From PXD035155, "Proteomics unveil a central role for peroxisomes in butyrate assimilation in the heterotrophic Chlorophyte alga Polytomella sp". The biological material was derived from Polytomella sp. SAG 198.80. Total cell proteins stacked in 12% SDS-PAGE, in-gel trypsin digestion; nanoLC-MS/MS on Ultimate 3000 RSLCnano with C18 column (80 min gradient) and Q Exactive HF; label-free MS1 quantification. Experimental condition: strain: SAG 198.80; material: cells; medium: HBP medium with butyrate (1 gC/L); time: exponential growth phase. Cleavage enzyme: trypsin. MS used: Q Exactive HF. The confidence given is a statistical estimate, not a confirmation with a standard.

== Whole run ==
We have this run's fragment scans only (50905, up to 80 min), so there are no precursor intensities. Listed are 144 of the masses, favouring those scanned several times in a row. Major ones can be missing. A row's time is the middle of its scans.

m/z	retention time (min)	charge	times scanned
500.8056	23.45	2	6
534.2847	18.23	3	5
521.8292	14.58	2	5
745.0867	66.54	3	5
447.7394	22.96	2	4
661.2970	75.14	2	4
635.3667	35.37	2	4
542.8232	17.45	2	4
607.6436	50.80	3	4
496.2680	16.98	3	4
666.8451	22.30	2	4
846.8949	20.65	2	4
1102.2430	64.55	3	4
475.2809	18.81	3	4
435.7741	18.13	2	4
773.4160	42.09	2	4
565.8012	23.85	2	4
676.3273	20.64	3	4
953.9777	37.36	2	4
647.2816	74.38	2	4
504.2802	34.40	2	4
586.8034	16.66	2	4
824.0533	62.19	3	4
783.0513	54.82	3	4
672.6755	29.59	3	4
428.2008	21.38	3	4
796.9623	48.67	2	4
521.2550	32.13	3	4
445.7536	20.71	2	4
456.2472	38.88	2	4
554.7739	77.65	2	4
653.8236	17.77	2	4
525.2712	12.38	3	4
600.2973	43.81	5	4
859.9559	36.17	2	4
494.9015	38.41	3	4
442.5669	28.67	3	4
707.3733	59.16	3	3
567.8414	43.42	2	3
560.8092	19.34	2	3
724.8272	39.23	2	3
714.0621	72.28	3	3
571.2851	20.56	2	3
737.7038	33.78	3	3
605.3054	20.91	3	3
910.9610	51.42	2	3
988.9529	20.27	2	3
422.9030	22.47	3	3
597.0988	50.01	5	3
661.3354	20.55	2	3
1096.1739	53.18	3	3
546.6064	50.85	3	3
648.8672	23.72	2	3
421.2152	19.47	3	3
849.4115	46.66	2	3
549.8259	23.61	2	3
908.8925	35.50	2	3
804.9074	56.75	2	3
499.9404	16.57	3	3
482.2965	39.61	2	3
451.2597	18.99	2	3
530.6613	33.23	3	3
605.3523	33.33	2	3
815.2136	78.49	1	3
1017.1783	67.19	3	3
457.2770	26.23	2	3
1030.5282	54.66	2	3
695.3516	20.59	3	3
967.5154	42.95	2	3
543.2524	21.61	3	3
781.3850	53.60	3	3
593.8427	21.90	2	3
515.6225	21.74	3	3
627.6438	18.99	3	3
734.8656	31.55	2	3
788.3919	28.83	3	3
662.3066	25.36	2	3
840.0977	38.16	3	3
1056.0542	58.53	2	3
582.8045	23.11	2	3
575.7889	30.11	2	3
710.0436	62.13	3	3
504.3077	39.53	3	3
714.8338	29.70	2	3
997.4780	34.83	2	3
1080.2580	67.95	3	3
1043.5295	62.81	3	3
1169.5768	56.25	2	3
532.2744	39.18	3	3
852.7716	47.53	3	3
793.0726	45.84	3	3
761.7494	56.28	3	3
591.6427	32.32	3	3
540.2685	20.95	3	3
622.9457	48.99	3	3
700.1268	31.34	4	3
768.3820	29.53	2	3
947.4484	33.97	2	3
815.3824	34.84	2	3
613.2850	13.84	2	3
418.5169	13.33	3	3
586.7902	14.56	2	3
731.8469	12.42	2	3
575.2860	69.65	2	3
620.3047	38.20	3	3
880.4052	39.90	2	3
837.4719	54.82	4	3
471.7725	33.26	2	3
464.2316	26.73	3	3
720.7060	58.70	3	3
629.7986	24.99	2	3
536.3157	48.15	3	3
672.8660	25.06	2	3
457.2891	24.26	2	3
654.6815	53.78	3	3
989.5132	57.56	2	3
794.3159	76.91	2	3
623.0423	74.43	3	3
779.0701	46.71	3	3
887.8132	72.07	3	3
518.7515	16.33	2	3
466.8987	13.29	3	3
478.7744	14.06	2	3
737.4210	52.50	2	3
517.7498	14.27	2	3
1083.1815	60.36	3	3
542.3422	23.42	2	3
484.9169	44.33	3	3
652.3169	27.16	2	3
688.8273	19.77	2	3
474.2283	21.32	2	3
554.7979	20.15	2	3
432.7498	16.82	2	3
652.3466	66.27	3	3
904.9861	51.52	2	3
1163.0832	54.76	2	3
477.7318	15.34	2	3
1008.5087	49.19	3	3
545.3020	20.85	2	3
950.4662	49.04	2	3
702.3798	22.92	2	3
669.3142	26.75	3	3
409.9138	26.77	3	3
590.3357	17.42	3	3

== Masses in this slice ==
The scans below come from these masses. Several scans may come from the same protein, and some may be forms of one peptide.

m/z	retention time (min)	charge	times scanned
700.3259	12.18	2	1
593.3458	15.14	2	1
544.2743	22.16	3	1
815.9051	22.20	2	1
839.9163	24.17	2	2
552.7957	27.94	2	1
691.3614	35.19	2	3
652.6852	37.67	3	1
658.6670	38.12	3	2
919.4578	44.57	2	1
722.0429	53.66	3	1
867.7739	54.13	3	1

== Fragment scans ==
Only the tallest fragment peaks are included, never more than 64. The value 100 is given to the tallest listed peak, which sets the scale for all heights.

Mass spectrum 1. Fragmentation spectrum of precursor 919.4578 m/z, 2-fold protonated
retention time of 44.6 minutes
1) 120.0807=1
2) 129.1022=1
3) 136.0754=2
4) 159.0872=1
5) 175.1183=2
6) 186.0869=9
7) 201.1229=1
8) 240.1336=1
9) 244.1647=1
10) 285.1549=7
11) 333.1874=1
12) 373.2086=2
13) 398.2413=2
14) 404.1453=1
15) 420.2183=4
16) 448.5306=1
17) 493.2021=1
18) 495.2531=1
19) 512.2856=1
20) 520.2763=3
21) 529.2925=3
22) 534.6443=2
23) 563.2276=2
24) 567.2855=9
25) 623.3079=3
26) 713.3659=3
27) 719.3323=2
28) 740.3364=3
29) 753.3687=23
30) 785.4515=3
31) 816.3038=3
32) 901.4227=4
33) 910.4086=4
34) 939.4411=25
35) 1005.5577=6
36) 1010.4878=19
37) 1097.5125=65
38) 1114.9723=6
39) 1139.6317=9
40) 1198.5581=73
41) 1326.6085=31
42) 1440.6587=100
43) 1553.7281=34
Rank 1: GQVLNQTSAWWFSASR
Assignment confidence: 0.90
Alternatives: none
Source protein: Phosphoribosylaminoimidazole-succinocarboxamide synthase, chloroplastic (PPAR00522_LOCUS7630, A0A7S0UT39, Polytomella parva)
Assigned peaks: 175.12: y1; 333.19: y3; 420.22: y4; 567.29: y5; 753.37: y6; 939.44: y7; 1010.49: y8; 1097.51: y9; 1198.56: y10; 1326.61: y11; 1440.66: y12; 1553.73: y13; 186.09: b2; 285.15: b3; 398.24: b4; 512.29: b5; 495.25: b5-NH3; 623.31: b6-NH3; 120.08: immonium F

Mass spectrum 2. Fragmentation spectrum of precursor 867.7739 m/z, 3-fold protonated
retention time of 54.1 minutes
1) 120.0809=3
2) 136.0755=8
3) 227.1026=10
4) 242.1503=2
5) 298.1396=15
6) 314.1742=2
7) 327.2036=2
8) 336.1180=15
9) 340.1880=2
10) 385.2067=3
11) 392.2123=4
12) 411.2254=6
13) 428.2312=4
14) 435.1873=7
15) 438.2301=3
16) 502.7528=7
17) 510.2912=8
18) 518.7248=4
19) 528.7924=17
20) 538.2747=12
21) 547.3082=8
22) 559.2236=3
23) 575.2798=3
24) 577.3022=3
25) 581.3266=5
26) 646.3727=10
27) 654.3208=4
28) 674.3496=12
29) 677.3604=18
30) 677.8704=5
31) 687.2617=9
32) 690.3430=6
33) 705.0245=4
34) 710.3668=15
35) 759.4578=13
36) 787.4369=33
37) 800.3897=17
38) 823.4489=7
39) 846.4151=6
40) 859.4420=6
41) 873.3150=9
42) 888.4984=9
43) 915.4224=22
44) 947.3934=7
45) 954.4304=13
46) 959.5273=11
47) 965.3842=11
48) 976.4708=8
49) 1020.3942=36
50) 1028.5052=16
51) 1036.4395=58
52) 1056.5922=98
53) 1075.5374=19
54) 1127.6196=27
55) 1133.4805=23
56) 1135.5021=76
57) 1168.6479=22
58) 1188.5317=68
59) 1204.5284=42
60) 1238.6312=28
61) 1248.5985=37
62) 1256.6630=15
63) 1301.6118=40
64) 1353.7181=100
Rank 1: SVC[+57.0215]DPYKDAVLPEAPAELVAELSK
Assignment confidence: 0.99
Alternatives: none
Source protein: Phosphoribosylaminoimidazole-succinocarboxamide synthase, chloroplastic (PPAR00522_LOCUS7630, A0A7S0UT39, Polytomella parva)
Assigned peaks: 547.31: y5; 646.37: y6; 759.46: y7; 888.50: y8; 959.53: y9; 1056.59: y10; 528.79: y10 2+; 1127.62: y11; 1256.66: y12; 1353.72: y13; 677.36: y13 2+; 559.22: b5; 965.38: b8; 1036.44: b9; 518.72: b9 2+; 1135.50: b10; 1248.60: b11; 1238.63: y12-H2O; 947.39: b8-H2O; 227.10: PE internal; 298.14: PEA internal; 510.29: PAELV internal; 575.28: PYKDA internal; 581.33: PAELVA internal; 674.35: PYKDAV internal; 136.08: immonium Y

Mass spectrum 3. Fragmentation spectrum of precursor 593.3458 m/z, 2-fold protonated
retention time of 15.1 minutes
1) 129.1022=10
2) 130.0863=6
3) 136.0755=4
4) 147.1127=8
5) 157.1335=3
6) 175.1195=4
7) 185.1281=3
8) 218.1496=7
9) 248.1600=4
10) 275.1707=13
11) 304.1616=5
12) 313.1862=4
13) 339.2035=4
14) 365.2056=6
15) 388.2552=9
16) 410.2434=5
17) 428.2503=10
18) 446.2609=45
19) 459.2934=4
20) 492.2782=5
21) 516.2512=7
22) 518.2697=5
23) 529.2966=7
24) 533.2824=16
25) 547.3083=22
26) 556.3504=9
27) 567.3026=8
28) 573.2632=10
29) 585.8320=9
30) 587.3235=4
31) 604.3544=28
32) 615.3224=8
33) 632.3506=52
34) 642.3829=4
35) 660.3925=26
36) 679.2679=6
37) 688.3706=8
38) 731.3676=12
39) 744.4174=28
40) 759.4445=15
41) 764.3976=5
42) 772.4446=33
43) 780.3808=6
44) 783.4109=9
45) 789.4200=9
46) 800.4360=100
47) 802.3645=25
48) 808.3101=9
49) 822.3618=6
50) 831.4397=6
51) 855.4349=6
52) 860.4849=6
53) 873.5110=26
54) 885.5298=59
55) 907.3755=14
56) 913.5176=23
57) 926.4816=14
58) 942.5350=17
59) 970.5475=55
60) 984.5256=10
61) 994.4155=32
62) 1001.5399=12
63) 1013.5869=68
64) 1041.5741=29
Rank 1: LAQNVLTPTTK
Assignment confidence: 0.99
Alternatives: none
Source protein: Phosphoribosylaminoimidazole-succinocarboxamide synthase, chloroplastic (PPAR00522_LOCUS7630, A0A7S0UT39, Polytomella parva)
Assigned peaks: 147.11: y1; 248.16: y2; 446.26: y4; 547.31: y5; 660.39: y6; 873.51: y8; 185.13: b2; 313.19: b3; 129.10: y1-H2O; 130.09: y1-NH3; 428.25: y4-H2O; 529.30: y5-H2O; 642.38: y6-H2O; 492.28: y9-H2O 2+; 157.13: a2

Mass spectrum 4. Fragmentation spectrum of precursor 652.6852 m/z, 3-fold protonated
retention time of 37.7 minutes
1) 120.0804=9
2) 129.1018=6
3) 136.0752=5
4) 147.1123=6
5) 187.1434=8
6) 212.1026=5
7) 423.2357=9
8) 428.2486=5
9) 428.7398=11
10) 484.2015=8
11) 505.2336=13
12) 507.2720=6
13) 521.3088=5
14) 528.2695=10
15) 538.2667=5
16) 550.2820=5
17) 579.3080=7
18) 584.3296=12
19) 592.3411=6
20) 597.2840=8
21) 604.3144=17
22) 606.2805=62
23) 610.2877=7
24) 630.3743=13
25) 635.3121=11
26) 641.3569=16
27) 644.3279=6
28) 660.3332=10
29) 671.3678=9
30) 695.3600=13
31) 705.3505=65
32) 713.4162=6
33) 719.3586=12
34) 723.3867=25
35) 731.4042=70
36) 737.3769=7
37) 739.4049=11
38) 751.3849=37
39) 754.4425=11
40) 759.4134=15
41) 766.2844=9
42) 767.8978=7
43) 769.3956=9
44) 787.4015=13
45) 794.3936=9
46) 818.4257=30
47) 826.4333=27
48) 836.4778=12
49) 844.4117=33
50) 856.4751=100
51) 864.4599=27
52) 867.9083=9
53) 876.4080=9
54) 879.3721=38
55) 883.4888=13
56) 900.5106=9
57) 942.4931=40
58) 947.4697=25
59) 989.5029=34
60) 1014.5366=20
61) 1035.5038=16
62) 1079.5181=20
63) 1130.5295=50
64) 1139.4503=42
Rank 1: KLQDVFPNASPEAADLLK
Assignment confidence: 0.99
Alternatives: none
Source protein: Mitogen-activated protein kinase (PPAR00522_LOCUS16724, A0A7S0VD35, Polytomella parva)
Assigned peaks: 147.11: y1; 187.14: y3 2+; 630.37: y6; 759.41: y7; 856.48: y8; 428.74: y8 2+; 1014.54: y10; 584.33: b5; 731.40: b6; 942.49: b8; 507.27: b9 2+; 129.10: y1-H2O; 604.31: y12-H2O 2+; 484.20: PEAAD internal; 597.28: PEAADL internal; 120.08: immonium F

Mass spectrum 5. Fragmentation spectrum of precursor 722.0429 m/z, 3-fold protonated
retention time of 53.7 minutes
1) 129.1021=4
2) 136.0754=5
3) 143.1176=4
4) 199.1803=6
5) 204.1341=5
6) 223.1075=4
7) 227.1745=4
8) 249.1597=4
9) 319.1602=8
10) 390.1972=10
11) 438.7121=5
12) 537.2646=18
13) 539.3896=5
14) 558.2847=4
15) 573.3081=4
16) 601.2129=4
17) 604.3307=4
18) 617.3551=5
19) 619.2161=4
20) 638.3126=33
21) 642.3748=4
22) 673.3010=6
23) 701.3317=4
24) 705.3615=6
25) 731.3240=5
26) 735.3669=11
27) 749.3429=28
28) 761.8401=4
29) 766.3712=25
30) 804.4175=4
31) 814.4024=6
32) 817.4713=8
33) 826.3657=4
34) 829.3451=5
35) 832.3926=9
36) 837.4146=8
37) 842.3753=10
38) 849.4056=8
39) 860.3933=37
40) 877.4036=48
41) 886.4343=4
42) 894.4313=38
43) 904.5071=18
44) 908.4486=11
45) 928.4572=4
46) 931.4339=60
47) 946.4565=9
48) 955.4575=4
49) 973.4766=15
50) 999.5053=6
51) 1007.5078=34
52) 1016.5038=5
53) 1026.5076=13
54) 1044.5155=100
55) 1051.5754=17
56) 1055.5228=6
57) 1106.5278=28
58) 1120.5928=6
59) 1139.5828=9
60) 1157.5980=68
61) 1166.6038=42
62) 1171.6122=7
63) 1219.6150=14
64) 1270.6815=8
Rank 1: unidentified

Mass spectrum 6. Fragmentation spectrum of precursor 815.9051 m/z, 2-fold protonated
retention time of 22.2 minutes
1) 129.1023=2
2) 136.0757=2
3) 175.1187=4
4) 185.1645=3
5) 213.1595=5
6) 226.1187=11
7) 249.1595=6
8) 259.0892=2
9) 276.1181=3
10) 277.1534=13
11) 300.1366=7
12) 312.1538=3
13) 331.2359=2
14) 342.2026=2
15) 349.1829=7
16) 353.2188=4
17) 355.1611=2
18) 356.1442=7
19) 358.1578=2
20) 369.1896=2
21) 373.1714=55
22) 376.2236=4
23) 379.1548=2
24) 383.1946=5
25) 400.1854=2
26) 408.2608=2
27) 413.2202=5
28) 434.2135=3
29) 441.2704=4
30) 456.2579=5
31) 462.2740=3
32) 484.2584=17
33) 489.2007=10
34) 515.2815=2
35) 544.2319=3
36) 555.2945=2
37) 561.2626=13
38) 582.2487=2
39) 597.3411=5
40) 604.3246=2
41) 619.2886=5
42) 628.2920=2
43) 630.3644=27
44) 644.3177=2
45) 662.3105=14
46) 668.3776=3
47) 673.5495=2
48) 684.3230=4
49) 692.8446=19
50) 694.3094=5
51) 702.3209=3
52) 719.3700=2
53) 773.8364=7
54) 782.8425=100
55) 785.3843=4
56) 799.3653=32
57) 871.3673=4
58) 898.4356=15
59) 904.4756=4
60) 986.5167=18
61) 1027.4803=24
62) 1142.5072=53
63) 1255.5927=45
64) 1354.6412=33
Rank 1: IYVIDEVHTPDSSR
Assignment confidence: 0.99
Alternatives: none
Source protein: Phosphoribosylaminoimidazole-succinocarboxamide synthase, chloroplastic (PPAR00522_LOCUS7630, A0A7S0UT39, Polytomella parva)
Assigned peaks: 175.12: y1; 349.18: y3; 561.26: y5; 662.31: y6; 799.37: y7; 400.19: y7 2+; 898.44: y8; 1027.48: y9; 1142.51: y10; 1255.59: y11; 628.29: y11 2+; 1354.64: y12; 277.15: b2; 376.22: b3; 604.32: b5; 544.23: y5-NH3; 619.29: y11-H2O 2+; 249.16: a2; 185.16: VI-CO internal; 213.16: VI internal; 358.16: IDE internal; 136.08: immonium Y

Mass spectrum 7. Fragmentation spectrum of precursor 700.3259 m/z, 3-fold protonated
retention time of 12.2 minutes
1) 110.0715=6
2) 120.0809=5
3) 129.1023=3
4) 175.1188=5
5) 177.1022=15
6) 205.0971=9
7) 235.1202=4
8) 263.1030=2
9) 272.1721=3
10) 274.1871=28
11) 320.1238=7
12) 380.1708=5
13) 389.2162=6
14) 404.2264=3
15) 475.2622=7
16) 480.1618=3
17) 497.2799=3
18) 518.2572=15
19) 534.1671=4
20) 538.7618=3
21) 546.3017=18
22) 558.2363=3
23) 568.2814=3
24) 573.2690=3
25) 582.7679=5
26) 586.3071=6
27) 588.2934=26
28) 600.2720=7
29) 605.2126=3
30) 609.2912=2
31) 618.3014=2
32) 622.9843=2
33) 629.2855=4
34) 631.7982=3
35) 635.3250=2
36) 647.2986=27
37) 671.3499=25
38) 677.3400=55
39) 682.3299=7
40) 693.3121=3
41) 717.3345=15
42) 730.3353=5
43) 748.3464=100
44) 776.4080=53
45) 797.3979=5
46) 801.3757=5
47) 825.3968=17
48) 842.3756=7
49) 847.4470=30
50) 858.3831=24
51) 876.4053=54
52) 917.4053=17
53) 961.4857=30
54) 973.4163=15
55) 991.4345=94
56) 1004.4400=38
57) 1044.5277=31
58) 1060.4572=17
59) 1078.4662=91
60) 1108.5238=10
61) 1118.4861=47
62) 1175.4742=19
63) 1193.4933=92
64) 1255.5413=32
Rank 1: HPYVAQFHNSAEEPVC[+57.0215]GR selected as M+1
Assignment confidence: 0.99
Alternatives: none
Source protein: Mitogen-activated protein kinase (PPAR00522_LOCUS16724, A0A7S0VD35, Polytomella parva)
Assigned peaks: 175.12: y1; 588.29: y5; 717.33: y6; 917.41: y8; 1004.44: y9; 1118.49: y10; 1255.54: y11; 801.38: y14 2+; 235.12: b2; 568.28: b5; 693.31: y12-NH3 2+; 842.38: y15-NH3 2+; 380.17: b3-H2O; 825.40: b7-H2O; 538.76: b9-H2O 2+; 582.77: b10-NH3 2+; 110.07: immonium H; 120.08: immonium F

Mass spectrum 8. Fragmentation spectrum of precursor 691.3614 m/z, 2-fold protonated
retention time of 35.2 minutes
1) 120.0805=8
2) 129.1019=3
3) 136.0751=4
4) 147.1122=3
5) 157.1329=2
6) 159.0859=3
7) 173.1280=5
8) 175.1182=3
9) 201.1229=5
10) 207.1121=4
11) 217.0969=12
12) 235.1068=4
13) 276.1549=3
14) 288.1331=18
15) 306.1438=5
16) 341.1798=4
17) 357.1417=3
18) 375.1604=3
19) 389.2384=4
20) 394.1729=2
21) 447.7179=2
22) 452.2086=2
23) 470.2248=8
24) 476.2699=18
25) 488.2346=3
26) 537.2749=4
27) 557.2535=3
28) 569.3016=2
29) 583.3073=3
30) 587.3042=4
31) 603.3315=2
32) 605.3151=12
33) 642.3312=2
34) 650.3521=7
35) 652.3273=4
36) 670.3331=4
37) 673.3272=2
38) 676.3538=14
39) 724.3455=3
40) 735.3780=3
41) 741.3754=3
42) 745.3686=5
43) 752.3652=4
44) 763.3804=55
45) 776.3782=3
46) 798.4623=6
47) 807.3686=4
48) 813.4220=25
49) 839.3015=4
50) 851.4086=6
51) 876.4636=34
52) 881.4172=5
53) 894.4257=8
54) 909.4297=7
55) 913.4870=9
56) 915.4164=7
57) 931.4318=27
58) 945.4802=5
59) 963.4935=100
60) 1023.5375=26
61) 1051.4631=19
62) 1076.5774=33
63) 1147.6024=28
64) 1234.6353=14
Rank 1: FSALSLSAESLEK
Assignment confidence: 0.99
Alternatives: none
Source protein: 1-(5-phosphoribosyl)-5-[(5-phosphoribosylamino)methylideneamino] imidazole-4-carboxamide isomerase HISN3, chloroplastic (PPAR00522_LOCUS1369, A0A7S0YA08, Polytomella parva)
Assigned peaks: 147.11: y1; 276.15: y2; 389.24: y3; 476.27: y4; 605.32: y5; 676.35: y6; 763.38: y7; 876.46: y8; 963.49: y9; 1076.58: y10; 235.11: b2; 306.14: b3; 129.10: y1-H2O; 587.30: y5-H2O; 745.37: y7-H2O; 945.48: y9-H2O; 217.10: b2-H2O; 288.13: b3-H2O; 207.11: a2; 173.13: LS-CO internal; 201.12: LS internal; 120.08: immonium F

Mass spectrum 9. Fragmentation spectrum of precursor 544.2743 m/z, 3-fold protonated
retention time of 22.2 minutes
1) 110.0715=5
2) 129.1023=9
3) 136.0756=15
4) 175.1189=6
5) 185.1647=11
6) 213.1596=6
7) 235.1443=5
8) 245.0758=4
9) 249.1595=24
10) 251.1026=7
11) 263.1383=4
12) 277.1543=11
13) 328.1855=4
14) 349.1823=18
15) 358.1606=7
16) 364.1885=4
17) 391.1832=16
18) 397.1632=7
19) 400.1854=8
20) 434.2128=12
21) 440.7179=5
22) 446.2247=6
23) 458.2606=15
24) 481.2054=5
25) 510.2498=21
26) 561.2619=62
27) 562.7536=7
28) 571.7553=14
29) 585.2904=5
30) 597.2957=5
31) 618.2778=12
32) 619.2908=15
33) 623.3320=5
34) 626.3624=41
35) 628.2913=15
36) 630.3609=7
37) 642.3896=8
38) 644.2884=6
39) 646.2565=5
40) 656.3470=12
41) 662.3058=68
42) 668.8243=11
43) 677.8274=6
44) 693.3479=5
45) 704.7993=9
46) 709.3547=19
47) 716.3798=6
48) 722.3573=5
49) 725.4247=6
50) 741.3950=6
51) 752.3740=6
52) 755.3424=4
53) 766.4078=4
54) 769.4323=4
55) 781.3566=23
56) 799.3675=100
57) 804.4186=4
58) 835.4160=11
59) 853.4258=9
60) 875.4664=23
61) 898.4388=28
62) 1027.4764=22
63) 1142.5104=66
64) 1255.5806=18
Same neutral mass as scan 6, in a different charge state and at about the same time. Shared peaks include scan 6's y6, y7, y7 2+, y8, y9, y10, y11 and y11 2+.
Rank 1: IYVIDEVHTPDSSR
Assignment confidence: 0.99
Alternatives: none
Source protein: Phosphoribosylaminoimidazole-succinocarboxamide synthase, chloroplastic (PPAR00522_LOCUS7630, A0A7S0UT39, Polytomella parva)
Assigned peaks: 175.12: y1; 349.18: y3; 561.26: y5; 662.31: y6; 799.37: y7; 400.19: y7 2+; 898.44: y8; 1027.48: y9; 1142.51: y10; 571.76: y10 2+; 1255.58: y11; 628.29: y11 2+; 677.83: y12 2+; 277.15: b2; 644.29: y6-H2O; 781.36: y7-H2O; 391.18: y7-H2O 2+; 440.72: y8-H2O 2+; 562.75: y10-H2O 2+; 619.29: y11-H2O 2+; 668.82: y12-H2O 2+; 249.16: a2; 185.16: VI-CO internal; 213.16: VI internal; 235.14: YV-CO internal; 245.08: DE internal; 263.14: YV internal; 328.19: VID internal; 358.16: IDE internal; 481.21: DEVH internal; 110.07: immonium H; 136.08: immonium Y

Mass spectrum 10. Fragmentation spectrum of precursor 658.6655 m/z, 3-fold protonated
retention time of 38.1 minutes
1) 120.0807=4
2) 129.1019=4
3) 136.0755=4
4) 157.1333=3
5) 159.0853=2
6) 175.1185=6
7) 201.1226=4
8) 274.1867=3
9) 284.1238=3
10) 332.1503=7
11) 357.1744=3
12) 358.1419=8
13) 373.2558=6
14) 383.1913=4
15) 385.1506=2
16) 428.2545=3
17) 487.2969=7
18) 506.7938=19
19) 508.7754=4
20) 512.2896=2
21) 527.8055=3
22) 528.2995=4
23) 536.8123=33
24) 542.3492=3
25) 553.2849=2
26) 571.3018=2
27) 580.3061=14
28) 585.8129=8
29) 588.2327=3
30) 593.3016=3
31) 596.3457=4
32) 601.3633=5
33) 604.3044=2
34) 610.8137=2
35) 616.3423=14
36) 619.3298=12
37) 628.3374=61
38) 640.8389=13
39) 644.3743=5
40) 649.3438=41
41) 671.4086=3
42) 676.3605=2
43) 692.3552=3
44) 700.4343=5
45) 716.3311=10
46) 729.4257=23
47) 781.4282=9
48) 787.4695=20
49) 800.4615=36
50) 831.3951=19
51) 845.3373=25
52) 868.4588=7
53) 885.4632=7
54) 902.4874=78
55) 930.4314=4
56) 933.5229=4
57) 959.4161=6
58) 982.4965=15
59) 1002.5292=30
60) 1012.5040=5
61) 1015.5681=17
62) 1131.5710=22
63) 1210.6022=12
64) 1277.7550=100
Rank 1: EVM[+15.9949]FLQDLNSHENIIR
Assignment confidence: 0.90
Alternatives: none
Source protein: Mitogen-activated protein kinase (PPAR00522_LOCUS16724, A0A7S0VD35, Polytomella parva)
Assigned peaks: 175.12: y1; 644.37: y5; 781.43: y6; 868.46: y7; 982.50: y8; 1210.60: y10; 358.14: b3-H2O; 201.12: a2; 120.08: immonium F

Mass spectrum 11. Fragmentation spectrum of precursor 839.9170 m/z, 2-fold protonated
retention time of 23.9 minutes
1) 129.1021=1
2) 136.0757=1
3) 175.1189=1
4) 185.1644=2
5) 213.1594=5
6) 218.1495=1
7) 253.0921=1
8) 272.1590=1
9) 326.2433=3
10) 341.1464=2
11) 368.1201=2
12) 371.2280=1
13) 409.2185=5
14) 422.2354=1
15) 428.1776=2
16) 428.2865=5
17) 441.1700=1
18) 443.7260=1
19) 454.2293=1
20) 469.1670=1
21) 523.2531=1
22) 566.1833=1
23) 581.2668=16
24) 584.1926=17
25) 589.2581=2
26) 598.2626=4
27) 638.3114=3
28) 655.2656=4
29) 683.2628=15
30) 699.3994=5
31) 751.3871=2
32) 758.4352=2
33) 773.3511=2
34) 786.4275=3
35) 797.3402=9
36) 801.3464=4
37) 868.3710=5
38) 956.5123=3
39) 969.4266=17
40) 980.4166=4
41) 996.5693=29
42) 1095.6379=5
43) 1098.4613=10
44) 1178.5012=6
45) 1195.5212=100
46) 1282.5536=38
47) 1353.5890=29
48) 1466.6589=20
Rank 1: SEDHDVPISPQDIVK
Assignment confidence: 0.90
Alternatives: none
Source protein: Phosphoribosylaminoimidazole-succinocarboxamide synthase, chloroplastic (PPAR00522_LOCUS7630, A0A7S0UT39, Polytomella parva)
Assigned peaks: 699.40: y6; 786.43: y7; 996.57: y9; 1095.64: y10; 469.17: b4; 584.19: b5; 683.26: b6; 980.42: b9; 129.10: y1-H2O; 566.18: b5-H2O; 441.17: a4; 655.27: a6; 341.15: PQD internal; 368.12: DHD internal; 428.18: SPQD internal; 454.23: PQDI internal; 638.31: PISPQD internal

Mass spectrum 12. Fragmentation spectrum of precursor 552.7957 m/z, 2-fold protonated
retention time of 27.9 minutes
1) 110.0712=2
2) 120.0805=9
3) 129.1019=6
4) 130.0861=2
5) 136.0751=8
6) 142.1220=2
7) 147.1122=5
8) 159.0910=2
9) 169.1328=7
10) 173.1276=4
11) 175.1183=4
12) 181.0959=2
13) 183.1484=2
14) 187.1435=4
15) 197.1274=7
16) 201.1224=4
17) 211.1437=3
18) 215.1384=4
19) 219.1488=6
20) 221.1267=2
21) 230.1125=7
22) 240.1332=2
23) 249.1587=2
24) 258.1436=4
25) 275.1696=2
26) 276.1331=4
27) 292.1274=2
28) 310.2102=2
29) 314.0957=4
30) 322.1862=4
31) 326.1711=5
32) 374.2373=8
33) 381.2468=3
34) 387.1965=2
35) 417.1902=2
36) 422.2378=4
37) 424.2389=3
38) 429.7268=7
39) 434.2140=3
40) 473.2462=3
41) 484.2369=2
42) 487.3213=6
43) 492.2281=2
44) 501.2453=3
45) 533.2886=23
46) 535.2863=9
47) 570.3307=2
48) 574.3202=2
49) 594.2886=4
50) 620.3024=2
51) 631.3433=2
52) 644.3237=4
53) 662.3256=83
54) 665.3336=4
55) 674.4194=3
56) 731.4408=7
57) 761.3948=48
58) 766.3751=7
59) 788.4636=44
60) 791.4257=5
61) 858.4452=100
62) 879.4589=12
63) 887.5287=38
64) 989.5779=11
Rank 1: VFPVEVVC[+57.0215]R
Assignment confidence: 0.99
Alternatives: none
Source protein: Phosphoribosylaminoimidazole-succinocarboxamide synthase, chloroplastic (PPAR00522_LOCUS7630, A0A7S0UT39, Polytomella parva)
Assigned peaks: 175.12: y1; 434.21: y3; 533.29: y4; 662.33: y5; 761.39: y6; 858.45: y7; 429.73: y7 2+; 417.19: y3-NH3; 219.15: a2; 169.13: PV-CO internal; 197.13: PV internal; 326.17: PVE internal; 120.08: immonium F

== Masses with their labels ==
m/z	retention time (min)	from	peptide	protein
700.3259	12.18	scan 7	HPYVAQFHNSAEEPVC[+57.0215]GR selected as M+1	Mitogen-activated protein kinase (A0A7S0VD35)
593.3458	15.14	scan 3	LAQNVLTPTTK	Phosphoribosylaminoimidazole-succinocarboxamide synthase, chloroplastic (A0A7S0UT39)
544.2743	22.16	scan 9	IYVIDEVHTPDSSR	Phosphoribosylaminoimidazole-succinocarboxamide synthase, chloroplastic (A0A7S0UT39)
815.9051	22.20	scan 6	IYVIDEVHTPDSSR	Phosphoribosylaminoimidazole-succinocarboxamide synthase, chloroplastic (A0A7S0UT39)
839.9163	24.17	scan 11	SEDHDVPISPQDIVK	Phosphoribosylaminoimidazole-succinocarboxamide synthase, chloroplastic (A0A7S0UT39)
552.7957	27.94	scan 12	VFPVEVVC[+57.0215]R	Phosphoribosylaminoimidazole-succinocarboxamide synthase, chloroplastic (A0A7S0UT39)
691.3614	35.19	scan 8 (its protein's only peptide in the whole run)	FSALSLSAESLEK	1-(5-phosphoribosyl)-5-[(5-phosphoribosylamino)methylideneamino] imidazole-4-carboxamide isomerase HISN3, chloroplastic (A0A7S0YA08) (rests on one peptide)
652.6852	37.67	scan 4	KLQDVFPNASPEAADLLK	Mitogen-activated protein kinase (A0A7S0VD35)
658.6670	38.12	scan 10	EVM[+15.9949]FLQDLNSHENIIR	Mitogen-activated protein kinase (A0A7S0VD35)
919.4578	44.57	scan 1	GQVLNQTSAWWFSASR	Phosphoribosylaminoimidazole-succinocarboxamide synthase, chloroplastic (A0A7S0UT39)
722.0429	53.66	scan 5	unlabelled	-
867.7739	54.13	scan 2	SVC[+57.0215]DPYKDAVLPEAPAELVAELSK	Phosphoribosylaminoimidazole-succinocarboxamide synthase, chloroplastic (A0A7S0UT39)

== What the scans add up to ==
- Scans 1, 2, 3, 6, 9, 11 and 12: 6 peptides of Phosphoribosylaminoimidazole-succinocarboxamide synthase, chloroplastic (PPAR00522_LOCUS7630, A0A7S0UT39, Polytomella parva). These scans cover residues 107-122, 145-153, 190-215, 264-277 and 308-331 of its 372 residues.
- Scans 4, 7 and 10: 3 peptides of Mitogen-activated protein kinase (PPAR00522_LOCUS16724, A0A7S0VD35, Polytomella parva). These scans cover residues 61-76, 265-282 and 301-318 of its 500 residues.